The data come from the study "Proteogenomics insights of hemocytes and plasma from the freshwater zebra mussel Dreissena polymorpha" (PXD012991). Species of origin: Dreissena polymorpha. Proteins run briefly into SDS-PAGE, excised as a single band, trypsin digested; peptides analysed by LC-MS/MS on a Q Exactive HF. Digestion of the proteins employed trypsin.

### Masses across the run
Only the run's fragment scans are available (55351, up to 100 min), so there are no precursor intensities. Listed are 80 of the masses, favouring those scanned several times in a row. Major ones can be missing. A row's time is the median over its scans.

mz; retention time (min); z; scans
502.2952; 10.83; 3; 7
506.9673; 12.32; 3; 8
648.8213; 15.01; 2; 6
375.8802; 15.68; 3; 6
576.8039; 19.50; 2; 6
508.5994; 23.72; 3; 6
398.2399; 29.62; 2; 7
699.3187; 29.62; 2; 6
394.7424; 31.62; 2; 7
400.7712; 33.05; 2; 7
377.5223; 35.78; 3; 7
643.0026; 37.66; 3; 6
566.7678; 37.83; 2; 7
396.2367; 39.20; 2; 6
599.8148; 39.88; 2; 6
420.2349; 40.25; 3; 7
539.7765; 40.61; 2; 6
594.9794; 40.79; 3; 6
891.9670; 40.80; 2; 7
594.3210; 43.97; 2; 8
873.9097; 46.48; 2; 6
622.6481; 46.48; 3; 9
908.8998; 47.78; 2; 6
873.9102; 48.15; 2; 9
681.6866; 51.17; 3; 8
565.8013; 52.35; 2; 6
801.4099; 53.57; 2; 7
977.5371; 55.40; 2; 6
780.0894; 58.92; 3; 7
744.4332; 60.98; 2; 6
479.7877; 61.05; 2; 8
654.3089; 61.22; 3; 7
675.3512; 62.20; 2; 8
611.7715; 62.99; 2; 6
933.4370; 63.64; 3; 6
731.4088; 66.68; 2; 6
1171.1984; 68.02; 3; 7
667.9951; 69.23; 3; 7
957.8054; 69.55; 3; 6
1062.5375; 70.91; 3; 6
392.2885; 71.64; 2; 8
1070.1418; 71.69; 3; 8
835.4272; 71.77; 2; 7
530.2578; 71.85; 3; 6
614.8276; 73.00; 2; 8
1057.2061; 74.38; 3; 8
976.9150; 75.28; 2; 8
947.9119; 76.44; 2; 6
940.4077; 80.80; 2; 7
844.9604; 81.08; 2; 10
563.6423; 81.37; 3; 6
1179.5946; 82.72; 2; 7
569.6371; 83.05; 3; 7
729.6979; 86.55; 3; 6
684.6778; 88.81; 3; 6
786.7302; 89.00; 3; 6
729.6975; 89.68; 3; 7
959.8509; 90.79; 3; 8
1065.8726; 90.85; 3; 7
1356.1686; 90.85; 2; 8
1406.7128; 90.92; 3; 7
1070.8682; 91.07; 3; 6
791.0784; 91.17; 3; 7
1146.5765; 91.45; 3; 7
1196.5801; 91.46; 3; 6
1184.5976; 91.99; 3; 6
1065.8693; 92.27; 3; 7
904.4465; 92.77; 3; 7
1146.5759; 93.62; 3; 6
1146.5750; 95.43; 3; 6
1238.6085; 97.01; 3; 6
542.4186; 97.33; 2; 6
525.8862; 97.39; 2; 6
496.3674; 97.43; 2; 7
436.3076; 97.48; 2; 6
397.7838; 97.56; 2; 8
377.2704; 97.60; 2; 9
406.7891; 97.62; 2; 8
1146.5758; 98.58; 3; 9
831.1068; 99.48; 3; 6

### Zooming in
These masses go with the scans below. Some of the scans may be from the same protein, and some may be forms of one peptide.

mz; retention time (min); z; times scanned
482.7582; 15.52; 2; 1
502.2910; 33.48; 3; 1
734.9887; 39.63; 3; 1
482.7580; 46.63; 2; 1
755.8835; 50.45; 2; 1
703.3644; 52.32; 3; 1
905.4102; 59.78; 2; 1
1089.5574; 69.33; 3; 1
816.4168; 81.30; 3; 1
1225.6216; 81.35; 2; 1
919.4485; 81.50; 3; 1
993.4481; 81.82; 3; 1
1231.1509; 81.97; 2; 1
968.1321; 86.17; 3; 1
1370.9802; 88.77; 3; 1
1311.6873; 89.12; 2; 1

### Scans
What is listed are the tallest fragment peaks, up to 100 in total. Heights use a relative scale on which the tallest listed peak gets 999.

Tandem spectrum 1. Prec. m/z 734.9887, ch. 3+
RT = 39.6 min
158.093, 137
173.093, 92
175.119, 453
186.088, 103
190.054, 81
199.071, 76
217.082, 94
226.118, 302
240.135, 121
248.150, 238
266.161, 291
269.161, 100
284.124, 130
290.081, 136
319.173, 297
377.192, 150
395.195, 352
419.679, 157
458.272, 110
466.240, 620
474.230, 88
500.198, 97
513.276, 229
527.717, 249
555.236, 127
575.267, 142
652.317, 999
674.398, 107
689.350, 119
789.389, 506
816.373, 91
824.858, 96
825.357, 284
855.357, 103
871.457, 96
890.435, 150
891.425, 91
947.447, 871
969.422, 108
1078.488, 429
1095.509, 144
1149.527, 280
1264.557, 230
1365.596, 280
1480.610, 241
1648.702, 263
Fragment assignments: 175.119 is y1; 319.173 is y3; 466.240 is y4; 652.317 is y5; 789.389 is y6; 395.195 is y6 2+; 890.435 is y7; 947.447 is y8; 474.230 is y8 2+; 1078.488 is y9; 1149.527 is y10; 575.267 is y10 2+; 1264.557 is y11; 1365.596 is y12; 1480.610 is y13; 1648.702 is y15; 824.858 is y15 2+; 266.161 is b2; 555.236 is b4; 419.679 is b7 2+; 527.717 is b9 2+; 158.093 is y1-NH3; 248.150 is b2-H2O; 377.192 is b3-H2O; 199.071 is internal-DT-H2O; 217.082 is internal-DT; 284.124 is internal-PAD; 290.081 is internal-EC[+57.0215]; 500.198 is internal-PADTD
Best match: HKEC[+57.0215]PADTDAMGTHWFSGR 99%

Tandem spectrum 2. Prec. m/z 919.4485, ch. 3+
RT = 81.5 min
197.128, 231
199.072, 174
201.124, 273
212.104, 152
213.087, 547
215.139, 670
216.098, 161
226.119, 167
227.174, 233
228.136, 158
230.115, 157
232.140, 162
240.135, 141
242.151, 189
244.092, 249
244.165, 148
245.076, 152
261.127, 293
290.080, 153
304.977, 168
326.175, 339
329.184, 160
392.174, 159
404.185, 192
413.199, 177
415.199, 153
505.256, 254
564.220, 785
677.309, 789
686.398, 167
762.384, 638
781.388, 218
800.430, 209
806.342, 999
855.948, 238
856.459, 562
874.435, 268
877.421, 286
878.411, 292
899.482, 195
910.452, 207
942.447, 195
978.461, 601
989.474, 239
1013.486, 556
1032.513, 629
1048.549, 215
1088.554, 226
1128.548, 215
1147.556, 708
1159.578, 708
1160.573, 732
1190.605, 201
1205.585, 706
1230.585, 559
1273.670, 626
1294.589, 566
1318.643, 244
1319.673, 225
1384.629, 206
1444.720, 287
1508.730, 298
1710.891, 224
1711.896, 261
Fragment assignments: 232.140 is y2; 392.174 is y3; 505.256 is y4; 762.384 is y7; 877.421 is y8; 978.461 is y9; 1205.585 is y11; 1088.554 is y19 2+; 290.080 is b2; 800.430 is y14-H2O 2+; 1159.578 is y20-H2O 2+
Best match: C[+57.0215]EKC[+57.0215]ELTTNLWLNLTDGSILC[+57.0215]GR selected as M+3 85%

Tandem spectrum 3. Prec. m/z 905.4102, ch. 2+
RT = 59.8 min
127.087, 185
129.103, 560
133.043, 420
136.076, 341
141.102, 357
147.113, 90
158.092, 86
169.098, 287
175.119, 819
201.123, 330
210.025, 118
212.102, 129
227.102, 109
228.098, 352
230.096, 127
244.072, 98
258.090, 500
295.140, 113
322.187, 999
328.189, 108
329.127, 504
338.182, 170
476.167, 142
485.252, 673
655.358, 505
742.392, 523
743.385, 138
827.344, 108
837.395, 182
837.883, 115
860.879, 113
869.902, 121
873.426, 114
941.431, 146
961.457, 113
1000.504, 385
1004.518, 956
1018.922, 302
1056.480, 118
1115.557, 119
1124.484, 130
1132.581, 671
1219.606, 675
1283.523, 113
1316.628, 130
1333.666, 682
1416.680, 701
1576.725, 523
Fragment assignments: 175.119 is y1; 338.182 is y2; 485.252 is y3; 655.358 is y5; 742.392 is y6; 1004.518 is y8; 1132.581 is y9; 1219.606 is y10; 1333.666 is y11; 169.098 is b2; 329.127 is b3; 476.167 is b4; 158.092 is y1-NH3; 1115.557 is y9-NH3; 1316.628 is y11-NH3; 1576.725 is y13-CH4SO; 860.879 is y14-NH3 2+; 141.102 is a2; 230.096 is internal-PC[+57.0215]-CO; 258.090 is internal-PC[+57.0215]; 133.043 is C(cam) immonium; 136.076 is Y immonium
Best match: APC[+57.0215]M[+15.9949]NSQVYSGIFYR selected as M+1 99%

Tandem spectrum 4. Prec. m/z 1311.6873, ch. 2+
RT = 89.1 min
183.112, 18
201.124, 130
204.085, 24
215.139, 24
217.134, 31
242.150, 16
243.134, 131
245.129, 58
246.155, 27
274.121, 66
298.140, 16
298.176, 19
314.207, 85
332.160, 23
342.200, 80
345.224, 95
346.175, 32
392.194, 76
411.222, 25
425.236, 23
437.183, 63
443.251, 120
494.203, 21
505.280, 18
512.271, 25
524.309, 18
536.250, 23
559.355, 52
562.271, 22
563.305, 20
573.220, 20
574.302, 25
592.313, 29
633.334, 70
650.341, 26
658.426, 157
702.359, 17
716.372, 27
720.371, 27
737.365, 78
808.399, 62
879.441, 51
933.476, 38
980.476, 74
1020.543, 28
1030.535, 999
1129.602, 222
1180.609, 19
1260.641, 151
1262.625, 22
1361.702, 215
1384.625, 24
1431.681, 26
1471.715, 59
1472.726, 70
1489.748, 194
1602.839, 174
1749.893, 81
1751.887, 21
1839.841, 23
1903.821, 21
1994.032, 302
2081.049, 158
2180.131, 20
Fragment assignments: 246.155 is y2; 345.224 is y3; 559.355 is y5; 658.426 is y6; 933.476 is y8; 1030.535 is y9; 1129.602 is y10; 1260.641 is y11; 1361.702 is y12; 1489.748 is y13; 1602.839 is y14; 1749.893 is y15; 1994.032 is y17; 2081.049 is y18; 2180.131 is y19; 201.124 is b2; 314.207 is b3; 443.251 is b4; 1020.543 is b9; 1471.715 is y13-H2O; 1472.726 is y13-NH3; 183.112 is b2-H2O; 425.236 is b4-H2O; 524.309 is b5-H2O; 215.139 is internal-TI; 217.134 is internal-PF-CO; 242.150 is internal-LQ; 243.134 is internal-LE; 245.129 is internal-PF; 332.160 is internal-SPF; 342.200 is internal-VLE; 392.194 is internal-PFF; 505.280 is internal-PFFL
Best match: TVLEVSPFFLQTMVPC[+57.0215]DVTIVAR 99%

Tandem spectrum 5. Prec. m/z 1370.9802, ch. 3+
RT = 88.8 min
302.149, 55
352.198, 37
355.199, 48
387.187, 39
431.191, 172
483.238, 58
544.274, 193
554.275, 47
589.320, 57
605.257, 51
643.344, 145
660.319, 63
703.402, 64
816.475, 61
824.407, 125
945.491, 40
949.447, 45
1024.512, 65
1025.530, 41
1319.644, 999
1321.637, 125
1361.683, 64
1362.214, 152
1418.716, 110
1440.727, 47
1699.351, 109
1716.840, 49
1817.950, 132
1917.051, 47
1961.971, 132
Fragment assignments: 589.320 is y5; 945.491 is y8; 1319.644 is y11; 660.319 is y11 2+; 1418.716 is y12; 1961.971 is y17; 949.447 is b10; 387.187 is y3-H2O; 355.199 is b4-H2O; 302.149 is internal-GPF; 431.191 is internal-PGFE; 544.274 is internal-PGFEL; 605.257 is internal-PSAYAD; 643.344 is internal-PGFELV
Best match: TLSAVSSSTDPSAYADYGPFMPGFELVPYNNIEALEEK selected as M+1 60%

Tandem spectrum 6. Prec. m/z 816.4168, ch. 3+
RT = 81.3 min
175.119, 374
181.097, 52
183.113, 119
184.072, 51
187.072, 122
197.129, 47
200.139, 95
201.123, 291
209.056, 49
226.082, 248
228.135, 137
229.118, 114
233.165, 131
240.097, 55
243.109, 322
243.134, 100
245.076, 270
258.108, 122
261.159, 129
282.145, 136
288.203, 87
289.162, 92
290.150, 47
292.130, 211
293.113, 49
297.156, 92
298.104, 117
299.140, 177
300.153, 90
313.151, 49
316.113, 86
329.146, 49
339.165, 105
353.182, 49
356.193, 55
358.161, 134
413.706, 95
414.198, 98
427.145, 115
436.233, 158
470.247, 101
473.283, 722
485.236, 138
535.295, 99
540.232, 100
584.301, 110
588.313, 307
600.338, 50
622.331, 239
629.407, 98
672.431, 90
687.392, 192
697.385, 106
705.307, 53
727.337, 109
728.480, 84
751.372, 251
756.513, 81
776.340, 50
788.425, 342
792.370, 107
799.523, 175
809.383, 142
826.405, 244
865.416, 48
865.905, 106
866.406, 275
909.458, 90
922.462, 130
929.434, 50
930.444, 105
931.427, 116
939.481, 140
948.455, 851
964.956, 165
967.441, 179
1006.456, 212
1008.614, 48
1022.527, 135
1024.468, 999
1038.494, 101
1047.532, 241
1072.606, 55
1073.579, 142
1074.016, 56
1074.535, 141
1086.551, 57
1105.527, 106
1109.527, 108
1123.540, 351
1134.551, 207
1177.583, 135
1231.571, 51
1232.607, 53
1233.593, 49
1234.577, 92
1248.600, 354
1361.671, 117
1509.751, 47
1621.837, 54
Fragment assignments: 175.119 is y1; 288.203 is y2; 473.283 is y4; 588.313 is y5; 788.425 is y7; 948.455 is y8; 1047.532 is y9; 1134.551 is y10; 1248.600 is y11; 1621.837 is y14; 243.109 is b2; 727.337 is b7; 826.405 is b8; 939.481 is b9; 1086.551 is b10; 930.444 is y8-H2O; 931.427 is y8-NH3; 1231.571 is y11-NH3; 226.082 is b2-NH3; 809.383 is b8-NH3; 922.462 is b9-NH3; 313.151 is internal-PTN; 414.198 is internal-PTNT; 485.236 is internal-PTNTA; 584.301 is internal-PTNTAV
Best match: NQPTNTAVLFLNSVC[+57.0215]TVDGQLR 99%
Probably co-isolated: EADELFAAGEYQVGTDESVFNR, charge 3, m/z 816.37; its peaks: 289.162 is y2; 316.113 is b3; 436.233 is y3; 535.295 is y4; 622.331 is y5; 705.307 is b6; 751.372 is y6; 866.406 is y7; 1024.468 is y9; 1123.540 is y10

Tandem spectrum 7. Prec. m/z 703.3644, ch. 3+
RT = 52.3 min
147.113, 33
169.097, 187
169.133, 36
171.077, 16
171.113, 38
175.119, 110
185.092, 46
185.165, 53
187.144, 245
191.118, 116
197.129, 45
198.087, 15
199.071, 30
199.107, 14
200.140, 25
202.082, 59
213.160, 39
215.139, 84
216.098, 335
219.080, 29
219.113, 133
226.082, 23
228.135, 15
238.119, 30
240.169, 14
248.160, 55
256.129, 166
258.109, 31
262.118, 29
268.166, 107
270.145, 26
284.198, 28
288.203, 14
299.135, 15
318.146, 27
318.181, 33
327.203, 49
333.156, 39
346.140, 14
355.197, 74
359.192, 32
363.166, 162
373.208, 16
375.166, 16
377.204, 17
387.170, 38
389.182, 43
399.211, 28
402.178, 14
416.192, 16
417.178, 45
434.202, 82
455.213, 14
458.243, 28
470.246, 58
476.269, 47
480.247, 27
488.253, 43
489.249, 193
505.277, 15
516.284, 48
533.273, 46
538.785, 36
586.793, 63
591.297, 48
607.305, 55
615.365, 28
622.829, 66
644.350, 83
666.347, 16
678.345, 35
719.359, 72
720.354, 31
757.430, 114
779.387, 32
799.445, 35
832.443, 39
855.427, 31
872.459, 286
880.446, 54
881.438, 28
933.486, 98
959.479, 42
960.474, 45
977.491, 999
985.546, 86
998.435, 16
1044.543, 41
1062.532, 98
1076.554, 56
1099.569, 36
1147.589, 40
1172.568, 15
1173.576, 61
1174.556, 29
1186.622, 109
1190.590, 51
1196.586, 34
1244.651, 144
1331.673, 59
Fragment assignments: 175.119 is y1; 399.211 is y3; 470.246 is y4; 607.305 is y5; 678.345 is y6; 779.387 is y7; 880.446 is y8; 977.491 is y9; 489.249 is y9 2+; 1076.554 is y10; 538.785 is y10 2+; 1147.589 is y11; 1244.651 is y12; 622.829 is y12 2+; 1331.673 is y13; 666.347 is y13 2+; 216.098 is b2; 363.166 is b3; 434.202 is b4; 533.273 is b5; 855.427 is b17 2+; 959.479 is y9-H2O; 960.474 is y9-NH3; 480.247 is y9-H2O 2+; 198.087 is b2-H2O; 199.071 is b2-NH3; 346.140 is b3-NH3; 416.192 is b4-H2O; 417.178 is b4-NH3; 505.277 is a5; 169.097 is internal-PA; 169.133 is internal-VP-CO; 171.113 is internal-AV; 185.092 is internal-SP; 185.165 is internal-VL-CO; 191.118 is internal-FA-CO; 197.129 is internal-VP; 199.107 is internal-PT; 213.160 is internal-VL; 219.080 is internal-MS; 219.113 is internal-FA; 238.119 is internal-SPA-H2O; 256.129 is internal-SPA; 262.118 is internal-NF; 268.166 is internal-PAV; 284.198 is internal-AVL; 318.181 is internal-FAV; 333.156 is internal-NFA; 355.197 is internal-SPAV; 387.170 is internal-MSPA
Best match: TNFAVLMSPAVPTTAHAHSR 99%

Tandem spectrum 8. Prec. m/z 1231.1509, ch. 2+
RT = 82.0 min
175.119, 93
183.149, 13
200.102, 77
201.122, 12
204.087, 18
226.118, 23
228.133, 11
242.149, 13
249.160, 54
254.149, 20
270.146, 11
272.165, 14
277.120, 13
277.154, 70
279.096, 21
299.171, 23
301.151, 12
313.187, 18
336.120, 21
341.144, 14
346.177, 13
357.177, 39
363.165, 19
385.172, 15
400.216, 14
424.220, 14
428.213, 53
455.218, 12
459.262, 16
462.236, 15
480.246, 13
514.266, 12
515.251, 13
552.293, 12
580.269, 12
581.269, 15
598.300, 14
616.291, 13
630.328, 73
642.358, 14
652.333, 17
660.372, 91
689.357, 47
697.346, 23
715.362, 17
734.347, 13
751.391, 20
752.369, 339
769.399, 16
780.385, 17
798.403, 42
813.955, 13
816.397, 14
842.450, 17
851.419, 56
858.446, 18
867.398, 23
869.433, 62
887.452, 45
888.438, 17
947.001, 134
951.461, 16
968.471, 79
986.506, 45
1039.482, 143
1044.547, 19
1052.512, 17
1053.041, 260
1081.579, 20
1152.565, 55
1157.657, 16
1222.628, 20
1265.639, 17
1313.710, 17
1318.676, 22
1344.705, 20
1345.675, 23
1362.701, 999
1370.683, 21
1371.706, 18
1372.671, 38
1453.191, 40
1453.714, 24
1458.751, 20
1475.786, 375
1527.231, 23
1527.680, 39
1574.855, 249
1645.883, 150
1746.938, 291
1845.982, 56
Fragment assignments: 175.119 is y1; 752.369 is y6; 867.398 is y7; 1039.482 is y9; 1152.565 is y10; 1265.639 is y11; 1362.701 is y12; 1475.786 is y13; 1574.855 is y14; 1645.883 is y15; 1746.938 is y16; 1845.982 is y17; 200.102 is b2; 313.187 is b3; 428.213 is b4; 515.251 is b5; 616.291 is b6; 715.362 is b7; 816.397 is b8; 887.452 is b9; 986.506 is b10; 514.266 is y4-H2O; 734.347 is y6-H2O; 1344.705 is y12-H2O; 1345.675 is y12-NH3; 1458.751 is y13-NH3; 697.346 is b7-H2O; 798.403 is b8-H2O; 869.433 is b9-H2O; 1081.579 is b11-H2O; 400.216 is a4; 1222.628 is precursor-NH3 2+; 201.122 is internal-TV; 242.149 is internal-QL; 336.120 is internal-DGY; 357.177 is internal-QLD
Best match: AQLDSTVTAVIPLIATDGYQQTR 99%

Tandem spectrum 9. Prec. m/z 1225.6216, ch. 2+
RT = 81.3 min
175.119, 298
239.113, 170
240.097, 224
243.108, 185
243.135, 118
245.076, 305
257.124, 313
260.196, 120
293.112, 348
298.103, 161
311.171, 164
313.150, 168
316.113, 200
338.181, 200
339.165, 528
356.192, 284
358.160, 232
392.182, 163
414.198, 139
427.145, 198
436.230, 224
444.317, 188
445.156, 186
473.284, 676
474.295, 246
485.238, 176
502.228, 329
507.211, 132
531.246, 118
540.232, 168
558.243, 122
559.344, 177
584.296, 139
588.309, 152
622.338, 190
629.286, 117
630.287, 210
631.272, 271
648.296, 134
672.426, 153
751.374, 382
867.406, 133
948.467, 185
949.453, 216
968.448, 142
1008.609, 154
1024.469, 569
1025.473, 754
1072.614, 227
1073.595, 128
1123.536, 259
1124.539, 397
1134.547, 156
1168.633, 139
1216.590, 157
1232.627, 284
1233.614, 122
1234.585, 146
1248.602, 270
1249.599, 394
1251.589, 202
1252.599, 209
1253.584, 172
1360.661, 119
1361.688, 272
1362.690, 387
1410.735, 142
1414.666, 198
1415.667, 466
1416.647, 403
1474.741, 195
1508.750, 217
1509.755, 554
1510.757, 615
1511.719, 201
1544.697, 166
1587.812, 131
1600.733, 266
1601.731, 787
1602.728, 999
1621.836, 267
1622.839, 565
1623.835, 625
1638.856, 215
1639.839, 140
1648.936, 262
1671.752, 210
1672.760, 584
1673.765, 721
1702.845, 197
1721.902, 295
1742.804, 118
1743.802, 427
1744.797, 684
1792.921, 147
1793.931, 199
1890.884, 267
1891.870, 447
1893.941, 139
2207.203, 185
Fragment assignments: 175.119 is y1; 473.284 is y4; 588.309 is y5; 948.467 is y8; 1134.547 is y10; 1249.599 is y11; 1362.690 is y12; 1509.755 is y13; 1622.839 is y14; 1721.902 is y15; 1792.921 is y16; 1893.941 is y17; 243.108 is b2; 1744.797 is b16-NH3; 1510.757 is y13 13C; 1623.835 is y14 13C; 1793.931 is y16 13C
Best match: NQPTNTAVLFLN[+0.9840]SVC[+57.0215]TVDGQLR selected as M+2 50% or NQPTN[+0.9840]TAVLFLNSVC[+57.0215]TVDGQLR selected as M+2 20% or NQPTNTAVLFLNSVC[+57.0215]TVDGQLR selected as M+3 15%
Deamidation and a 13C precursor both add about 1 Da.
Probably co-isolated: QQVYEVDLNQC[+57.0215]GPM[+15.9949]VLDALIK, charge 2, m/z 1225.11; its peaks: 257.124 is b2; 260.196 is y2; 356.192 is b3; 444.317 is y4; 559.344 is y5; 648.296 is b5; 672.426 is y6; 1072.614 is y10; 1474.741 is y13; 1702.845 is y15; 1890.884 is b16

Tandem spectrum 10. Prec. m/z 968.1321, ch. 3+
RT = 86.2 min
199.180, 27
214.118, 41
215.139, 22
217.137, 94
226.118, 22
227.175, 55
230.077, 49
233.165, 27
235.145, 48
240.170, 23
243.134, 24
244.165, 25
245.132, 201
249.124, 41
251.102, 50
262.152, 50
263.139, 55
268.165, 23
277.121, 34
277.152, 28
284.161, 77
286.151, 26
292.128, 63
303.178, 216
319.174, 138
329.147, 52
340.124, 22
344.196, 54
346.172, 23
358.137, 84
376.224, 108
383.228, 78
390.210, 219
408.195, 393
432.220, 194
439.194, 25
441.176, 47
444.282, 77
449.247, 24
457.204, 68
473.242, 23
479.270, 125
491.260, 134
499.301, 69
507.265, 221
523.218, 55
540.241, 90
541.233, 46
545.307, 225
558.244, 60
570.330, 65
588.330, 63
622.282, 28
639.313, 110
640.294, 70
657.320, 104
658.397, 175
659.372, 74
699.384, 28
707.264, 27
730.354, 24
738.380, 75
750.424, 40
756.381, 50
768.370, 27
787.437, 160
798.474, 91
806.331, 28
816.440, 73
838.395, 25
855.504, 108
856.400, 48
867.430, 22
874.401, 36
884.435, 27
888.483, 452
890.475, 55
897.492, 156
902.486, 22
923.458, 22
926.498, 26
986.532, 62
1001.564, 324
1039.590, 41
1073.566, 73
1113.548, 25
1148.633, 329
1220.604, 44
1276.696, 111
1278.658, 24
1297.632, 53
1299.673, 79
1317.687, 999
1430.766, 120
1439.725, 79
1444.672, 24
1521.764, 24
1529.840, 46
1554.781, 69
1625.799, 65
Fragment assignments: 303.178 is y2; 432.220 is y3; 545.307 is y4; 658.397 is y5; 787.437 is y6; 888.483 is y7; 1001.564 is y8; 1148.633 is y9; 1276.696 is y10; 1439.725 is y11; 1554.781 is y12; 1625.799 is y13; 214.118 is b2; 329.147 is b3; 457.204 is b4; 558.244 is b5; 657.320 is b6; 756.381 is b7; 884.435 is b9; 286.151 is y2-NH3; 439.194 is b4-H2O; 540.241 is b5-H2O; 541.233 is b5-NH3; 639.313 is b6-H2O; 640.294 is b6-NH3; 738.380 is b7-H2O; 867.430 is b9-NH3; 923.458 is b10-H2O; 230.077 is internal-GGD; 358.137 is internal-NDQ
Best match: VNDQTVVGAGGDYADYQFLTEIIEQR selected as M+1 99%

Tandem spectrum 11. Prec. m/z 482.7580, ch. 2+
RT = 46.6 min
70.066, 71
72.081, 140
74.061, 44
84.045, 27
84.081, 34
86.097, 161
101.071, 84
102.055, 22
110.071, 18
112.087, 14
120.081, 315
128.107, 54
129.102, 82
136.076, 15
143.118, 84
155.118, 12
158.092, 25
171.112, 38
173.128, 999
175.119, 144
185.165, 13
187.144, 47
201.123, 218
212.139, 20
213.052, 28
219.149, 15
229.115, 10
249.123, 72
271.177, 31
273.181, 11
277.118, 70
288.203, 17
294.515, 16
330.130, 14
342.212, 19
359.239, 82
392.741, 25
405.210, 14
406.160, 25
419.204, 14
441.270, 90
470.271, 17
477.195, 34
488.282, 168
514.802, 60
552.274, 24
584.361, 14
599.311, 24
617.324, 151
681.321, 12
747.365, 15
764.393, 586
Fragment assignments: 175.119 is y1; 288.203 is y2; 359.239 is y3; 488.282 is y4; 617.324 is y5; 764.393 is y6; 201.123 is b2; 158.092 is y1-NH3; 271.177 is y2-NH3; 342.212 is y3-NH3; 470.271 is y4-H2O; 599.311 is y5-H2O; 747.365 is y6-NH3; 74.061 is a1; 173.128 is a2; 249.123 is internal-FE-CO; 277.118 is internal-FE; 330.130 is internal-EEA; 406.160 is internal-FEE; 477.195 is internal-FEEA; 72.081 is V immonium; 84.045 is E-H2O immonium; 86.097 is L/I immonium; 102.055 is E immonium; 112.087 is R-NH3 immonium; 120.081 is F immonium
Best match: TVFEEAIR 99%

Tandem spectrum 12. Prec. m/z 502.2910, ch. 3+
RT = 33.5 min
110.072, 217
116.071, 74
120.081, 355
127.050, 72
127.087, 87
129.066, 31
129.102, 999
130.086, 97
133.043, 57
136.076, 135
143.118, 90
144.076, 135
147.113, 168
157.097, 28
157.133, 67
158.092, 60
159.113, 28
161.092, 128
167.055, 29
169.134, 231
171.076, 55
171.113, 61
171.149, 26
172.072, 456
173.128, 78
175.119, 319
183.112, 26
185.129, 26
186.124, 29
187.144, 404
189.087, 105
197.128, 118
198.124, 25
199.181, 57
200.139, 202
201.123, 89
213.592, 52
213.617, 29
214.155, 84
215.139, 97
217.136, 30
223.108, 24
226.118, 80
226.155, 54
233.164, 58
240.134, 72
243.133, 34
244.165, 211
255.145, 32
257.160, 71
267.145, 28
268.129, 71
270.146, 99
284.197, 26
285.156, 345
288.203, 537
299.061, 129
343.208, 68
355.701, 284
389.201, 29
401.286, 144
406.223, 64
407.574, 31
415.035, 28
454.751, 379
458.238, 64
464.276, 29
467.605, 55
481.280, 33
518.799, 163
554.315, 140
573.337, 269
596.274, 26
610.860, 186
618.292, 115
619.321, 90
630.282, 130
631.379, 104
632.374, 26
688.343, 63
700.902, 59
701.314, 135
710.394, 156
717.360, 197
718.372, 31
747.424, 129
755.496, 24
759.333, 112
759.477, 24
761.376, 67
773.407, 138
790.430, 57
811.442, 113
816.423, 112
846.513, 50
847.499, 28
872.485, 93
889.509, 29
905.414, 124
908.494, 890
Fragment assignments: 175.119 is y1; 288.203 is y2; 401.286 is y3; 573.337 is y5; 710.394 is y6; 355.701 is y6 2+; 811.442 is y7; 406.223 is y7 2+; 908.494 is y8; 454.751 is y8 2+; 518.799 is y9 2+; 554.315 is y10 2+; 610.860 is y11 2+; 407.574 is y11 3+; 464.276 is y13 3+; 172.072 is b2; 285.156 is b3; 158.092 is y1-NH3; 267.145 is b3-H2O; 268.129 is b3-NH3; 144.076 is a2; 257.160 is a3; 143.118 is internal-GL-CO; 157.133 is internal-LA-CO; 171.113 is internal-GL; 185.129 is internal-LA; 200.139 is internal-AK; 226.155 is internal-KP; 284.197 is internal-GLL; 110.072 is H immonium
Best match: NGLLAKPTHGDIIR 99%

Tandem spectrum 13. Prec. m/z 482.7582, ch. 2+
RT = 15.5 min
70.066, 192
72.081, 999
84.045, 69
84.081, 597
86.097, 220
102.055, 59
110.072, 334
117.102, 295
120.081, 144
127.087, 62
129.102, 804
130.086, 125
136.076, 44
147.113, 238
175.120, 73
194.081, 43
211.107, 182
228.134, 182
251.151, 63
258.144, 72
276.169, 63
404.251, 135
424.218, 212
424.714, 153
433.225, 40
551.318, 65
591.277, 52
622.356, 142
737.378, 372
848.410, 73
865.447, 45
Fragment assignments: 147.113 is y1; 404.251 is y3; 551.318 is y4; 622.356 is y5; 737.378 is y6; 865.447 is y7; 433.225 is y7 2+; 228.134 is b2; 129.102 is y1-H2O; 130.086 is y1-NH3; 258.144 is y2-H2O; 848.410 is y7-NH3; 424.218 is y7-H2O 2+; 424.714 is y7-NH3 2+; 211.107 is b2-NH3; 276.169 is internal-FK; 72.081 is V immonium; 84.045 is E-H2O immonium; 84.081 is K-NH3 immonium; 102.055 is E immonium; 120.081 is F immonium
Best match: VQDAFKEK 99%

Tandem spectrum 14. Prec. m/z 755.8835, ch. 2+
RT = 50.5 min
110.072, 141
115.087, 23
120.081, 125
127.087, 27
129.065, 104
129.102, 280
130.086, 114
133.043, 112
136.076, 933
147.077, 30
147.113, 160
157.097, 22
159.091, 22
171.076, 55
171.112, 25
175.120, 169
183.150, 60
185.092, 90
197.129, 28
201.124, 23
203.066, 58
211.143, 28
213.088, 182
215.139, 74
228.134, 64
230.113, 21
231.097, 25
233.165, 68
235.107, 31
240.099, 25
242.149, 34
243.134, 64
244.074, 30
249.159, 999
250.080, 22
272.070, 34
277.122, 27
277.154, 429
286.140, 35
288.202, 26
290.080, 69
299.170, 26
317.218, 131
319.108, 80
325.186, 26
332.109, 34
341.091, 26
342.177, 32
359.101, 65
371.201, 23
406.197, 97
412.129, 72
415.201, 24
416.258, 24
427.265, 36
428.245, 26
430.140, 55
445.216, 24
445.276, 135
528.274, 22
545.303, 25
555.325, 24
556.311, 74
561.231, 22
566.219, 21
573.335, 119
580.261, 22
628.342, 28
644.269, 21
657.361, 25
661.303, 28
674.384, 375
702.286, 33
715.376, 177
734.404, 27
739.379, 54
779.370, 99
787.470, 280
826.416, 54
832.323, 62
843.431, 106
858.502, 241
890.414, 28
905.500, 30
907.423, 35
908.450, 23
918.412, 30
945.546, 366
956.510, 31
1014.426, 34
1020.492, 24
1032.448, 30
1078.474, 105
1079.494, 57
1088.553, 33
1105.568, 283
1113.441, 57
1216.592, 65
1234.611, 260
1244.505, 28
Fragment assignments: 147.113 is y1; 317.218 is y3; 445.276 is y4; 573.335 is y5; 674.384 is y6; 787.470 is y7; 858.502 is y8; 945.546 is y9; 1105.568 is y10; 1234.611 is y11; 277.154 is b2; 406.197 is b3; 129.102 is y1-H2O; 130.086 is y1-NH3; 427.265 is y4-H2O; 428.245 is y4-NH3; 556.311 is y5-NH3; 657.361 is y6-NH3; 1216.592 is y11-H2O; 249.159 is a2; 171.112 is internal-GL; 197.129 is internal-LT-H2O; 215.139 is internal-LT; 230.113 is internal-TQ; 243.134 is internal-LE; 272.070 is internal-EC[+57.0215]-H2O; 290.080 is internal-EC[+57.0215]; 299.170 is internal-QGL; 319.108 is internal-C[+57.0215]SA; 133.043 is C(cam) immonium; 136.076 is Y immonium
Best match: YLEC[+57.0215]SALTQQGLK 99%

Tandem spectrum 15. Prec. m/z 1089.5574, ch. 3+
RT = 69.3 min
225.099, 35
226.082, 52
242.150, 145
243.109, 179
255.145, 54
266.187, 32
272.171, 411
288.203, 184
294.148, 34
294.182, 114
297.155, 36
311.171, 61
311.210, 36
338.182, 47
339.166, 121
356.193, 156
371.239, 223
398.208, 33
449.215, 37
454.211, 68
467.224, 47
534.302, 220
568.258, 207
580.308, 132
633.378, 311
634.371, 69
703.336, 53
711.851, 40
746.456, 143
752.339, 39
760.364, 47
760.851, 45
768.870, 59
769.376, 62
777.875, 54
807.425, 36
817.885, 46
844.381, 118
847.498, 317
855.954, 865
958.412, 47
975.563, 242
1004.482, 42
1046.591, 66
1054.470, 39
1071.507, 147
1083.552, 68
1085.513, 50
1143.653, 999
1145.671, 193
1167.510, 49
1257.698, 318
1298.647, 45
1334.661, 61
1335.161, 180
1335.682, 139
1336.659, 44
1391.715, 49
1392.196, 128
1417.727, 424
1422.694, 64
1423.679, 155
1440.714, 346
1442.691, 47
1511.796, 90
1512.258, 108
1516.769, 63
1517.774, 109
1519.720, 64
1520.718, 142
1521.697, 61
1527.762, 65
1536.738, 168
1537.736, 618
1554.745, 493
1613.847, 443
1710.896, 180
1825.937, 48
Fragment assignments: 272.171 is y2; 371.239 is y3; 534.302 is y4; 633.378 is y5; 746.456 is y6; 847.498 is y7; 975.563 is y8; 1046.591 is y9; 1143.653 is y10; 1257.698 is y11; 1417.727 is y12; 1613.847 is y14; 807.425 is y14 2+; 1710.896 is y15; 855.954 is y15 2+; 1334.661 is y23 2+; 243.109 is b2; 356.193 is b3; 1440.714 is b12; 1554.745 is b13; 777.875 is b13 2+; 1004.482 is b17 2+; 255.145 is y2-NH3; 225.099 is b2-H2O; 226.082 is b2-NH3; 338.182 is b3-H2O; 339.166 is b3-NH3; 467.224 is b4-NH3; 580.308 is b5-NH3; 1422.694 is b12-H2O; 1423.679 is b12-NH3; 711.851 is b12-H2O 2+; 1536.738 is b13-H2O; 1537.736 is b13-NH3; 768.870 is b13-H2O 2+; 817.885 is b14-NH3 2+; 242.150 is internal-LQ; 294.182 is internal-PPV; 297.155 is internal-PAQ; 454.211 is internal-PPVC[+57.0215]; 568.258 is internal-PPVC[+57.0215]N; 769.376 is b13-H2O 2+ 13C; 1335.161 is y23 2+ 13C
Best match: QNLQITIRDENDNPPVC[+57.0215]NPAQTIVYVPR selected as M+2 99%

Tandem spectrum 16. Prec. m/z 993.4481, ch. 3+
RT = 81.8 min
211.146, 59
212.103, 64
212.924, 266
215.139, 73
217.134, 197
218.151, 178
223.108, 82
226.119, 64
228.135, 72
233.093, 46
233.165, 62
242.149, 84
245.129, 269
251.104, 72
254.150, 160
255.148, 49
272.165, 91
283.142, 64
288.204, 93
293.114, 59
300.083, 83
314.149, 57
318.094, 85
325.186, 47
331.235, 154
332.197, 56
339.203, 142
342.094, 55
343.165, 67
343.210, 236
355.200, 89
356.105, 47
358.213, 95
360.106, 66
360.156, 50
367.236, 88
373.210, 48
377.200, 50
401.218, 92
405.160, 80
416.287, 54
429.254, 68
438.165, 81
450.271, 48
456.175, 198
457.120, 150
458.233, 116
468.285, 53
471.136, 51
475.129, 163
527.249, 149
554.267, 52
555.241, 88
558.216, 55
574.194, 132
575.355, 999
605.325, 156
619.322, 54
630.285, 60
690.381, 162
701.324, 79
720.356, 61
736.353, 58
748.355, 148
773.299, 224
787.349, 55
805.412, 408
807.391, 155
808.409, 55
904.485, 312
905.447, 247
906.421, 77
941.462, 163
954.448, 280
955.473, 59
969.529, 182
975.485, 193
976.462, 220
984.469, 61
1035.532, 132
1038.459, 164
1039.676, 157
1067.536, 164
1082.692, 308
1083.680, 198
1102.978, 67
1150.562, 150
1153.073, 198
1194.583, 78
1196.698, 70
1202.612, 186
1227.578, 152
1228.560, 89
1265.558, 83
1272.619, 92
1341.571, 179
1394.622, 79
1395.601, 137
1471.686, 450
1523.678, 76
Fragment assignments: 218.151 is y2; 331.235 is y3; 575.355 is y5; 690.381 is y6; 805.412 is y7; 904.485 is y8; 1035.532 is y9; 1150.562 is y10; 1265.558 is y11; 1394.622 is y12; 1523.678 is y13; 272.165 is b3; 941.462 is b10; 1102.978 is y19-NH3 2+; 254.150 is b3-H2O; 367.236 is b4-H2O; 468.285 is b5-H2O; 808.409 is b9-H2O; 1272.619 is b13-H2O; 332.197 is internal-FLA; 342.094 is internal-EDD-H2O; 343.165 is internal-GADV; 358.213 is internal-PFL; 360.106 is internal-EDD; 360.156 is internal-DPF; 373.210 is internal-GTIT; 429.254 is internal-PFLA; 456.175 is internal-PDGAD; 555.241 is internal-PDGADV
Best match: LGTITPDGADVYSYEEDDMVDDPFLAK selected as M+2 99%

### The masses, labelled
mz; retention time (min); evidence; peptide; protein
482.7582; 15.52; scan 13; VQDAFKEK; Uncharacterized protein (A0A9D4HLR2)
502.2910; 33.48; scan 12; NGLLAKPTHGDIIR; Ornithine aminotransferase (A0A9D3YVH1)
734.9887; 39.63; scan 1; HKEC[+57.0215]PADTDAMGTHWFSGR; Uncharacterized protein (A0A9D4HLR2)
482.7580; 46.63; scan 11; TVFEEAIR; Uncharacterized protein (A0A9D4ME89)
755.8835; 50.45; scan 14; YLEC[+57.0215]SALTQQGLK; Uncharacterized protein (A0A9D4ME89)
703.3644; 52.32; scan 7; TNFAVLMSPAVPTTAHAHSR; Uncharacterized protein (A0A9D4HLR2)
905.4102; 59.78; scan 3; APC[+57.0215]M[+15.9949]NSQVYSGIFYR selected as M+1; Uncharacterized protein (A0A9D4HLR2)
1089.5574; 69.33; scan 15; QNLQITIRDENDNPPVC[+57.0215]NPAQTIVYVPR selected as M+2; Uncharacterized protein (A0A9D4HLR2)
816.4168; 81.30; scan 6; NQPTNTAVLFLNSVC[+57.0215]TVDGQLR; Uncharacterized protein (A0A9D4HLR2)
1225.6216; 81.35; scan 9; NQPTNTAVLFLN[+0.9840]SVC[+57.0215]TVDGQLR selected as M+2 (uncertain); Uncharacterized protein (A0A9D4HLR2)
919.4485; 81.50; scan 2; C[+57.0215]EKC[+57.0215]ELTTNLWLNLTDGSILC[+57.0215]GR selected as M+3; ubiquitinyl hydrolase 1 (A0A9D4GZ72)
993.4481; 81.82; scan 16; LGTITPDGADVYSYEEDDMVDDPFLAK selected as M+2; ubiquitinyl hydrolase 1 (A0A9D4GZ72)
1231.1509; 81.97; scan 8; AQLDSTVTAVIPLIATDGYQQTR; Uncharacterized protein (A0A9D4HLR2)
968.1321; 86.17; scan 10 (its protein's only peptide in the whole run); VNDQTVVGAGGDYADYQFLTEIIEQR selected as M+1; Proteasome subunit beta (A0A9D3YU37) (rests on one peptide)
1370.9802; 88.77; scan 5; TLSAVSSSTDPSAYADYGPFMPGFELVPYNNIEALEEK selected as M+1 (uncertain); Ornithine aminotransferase (A0A9D3YVH1), if the peptide is right
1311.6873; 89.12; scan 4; TVLEVSPFFLQTMVPC[+57.0215]DVTIVAR; Uncharacterized protein (A0A9D4HLR2)

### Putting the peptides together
- Scans 1, 3, 4, 6, 7, 8, 9, 13 and 15: 8 peptides of Uncharacterized protein (DPMN_050942, A0A9D4HLR2). These scans cover residues 231-281, 350-394, 421-439, 649-663, 764-783 and 1029-1036 of its 1067 residues.
- Scans 2 and 16: 2 peptides of ubiquitinyl hydrolase 1 (DPMN_125927, A0A9D4GZ72). These scans cover residues 308-330 and 357-383 of its 780 residues.
- Scans 11 and 14: 2 peptides of Uncharacterized protein (DPMN_037062, A0A9D4ME89). These scans cover residues 154-174 of its 193 residues.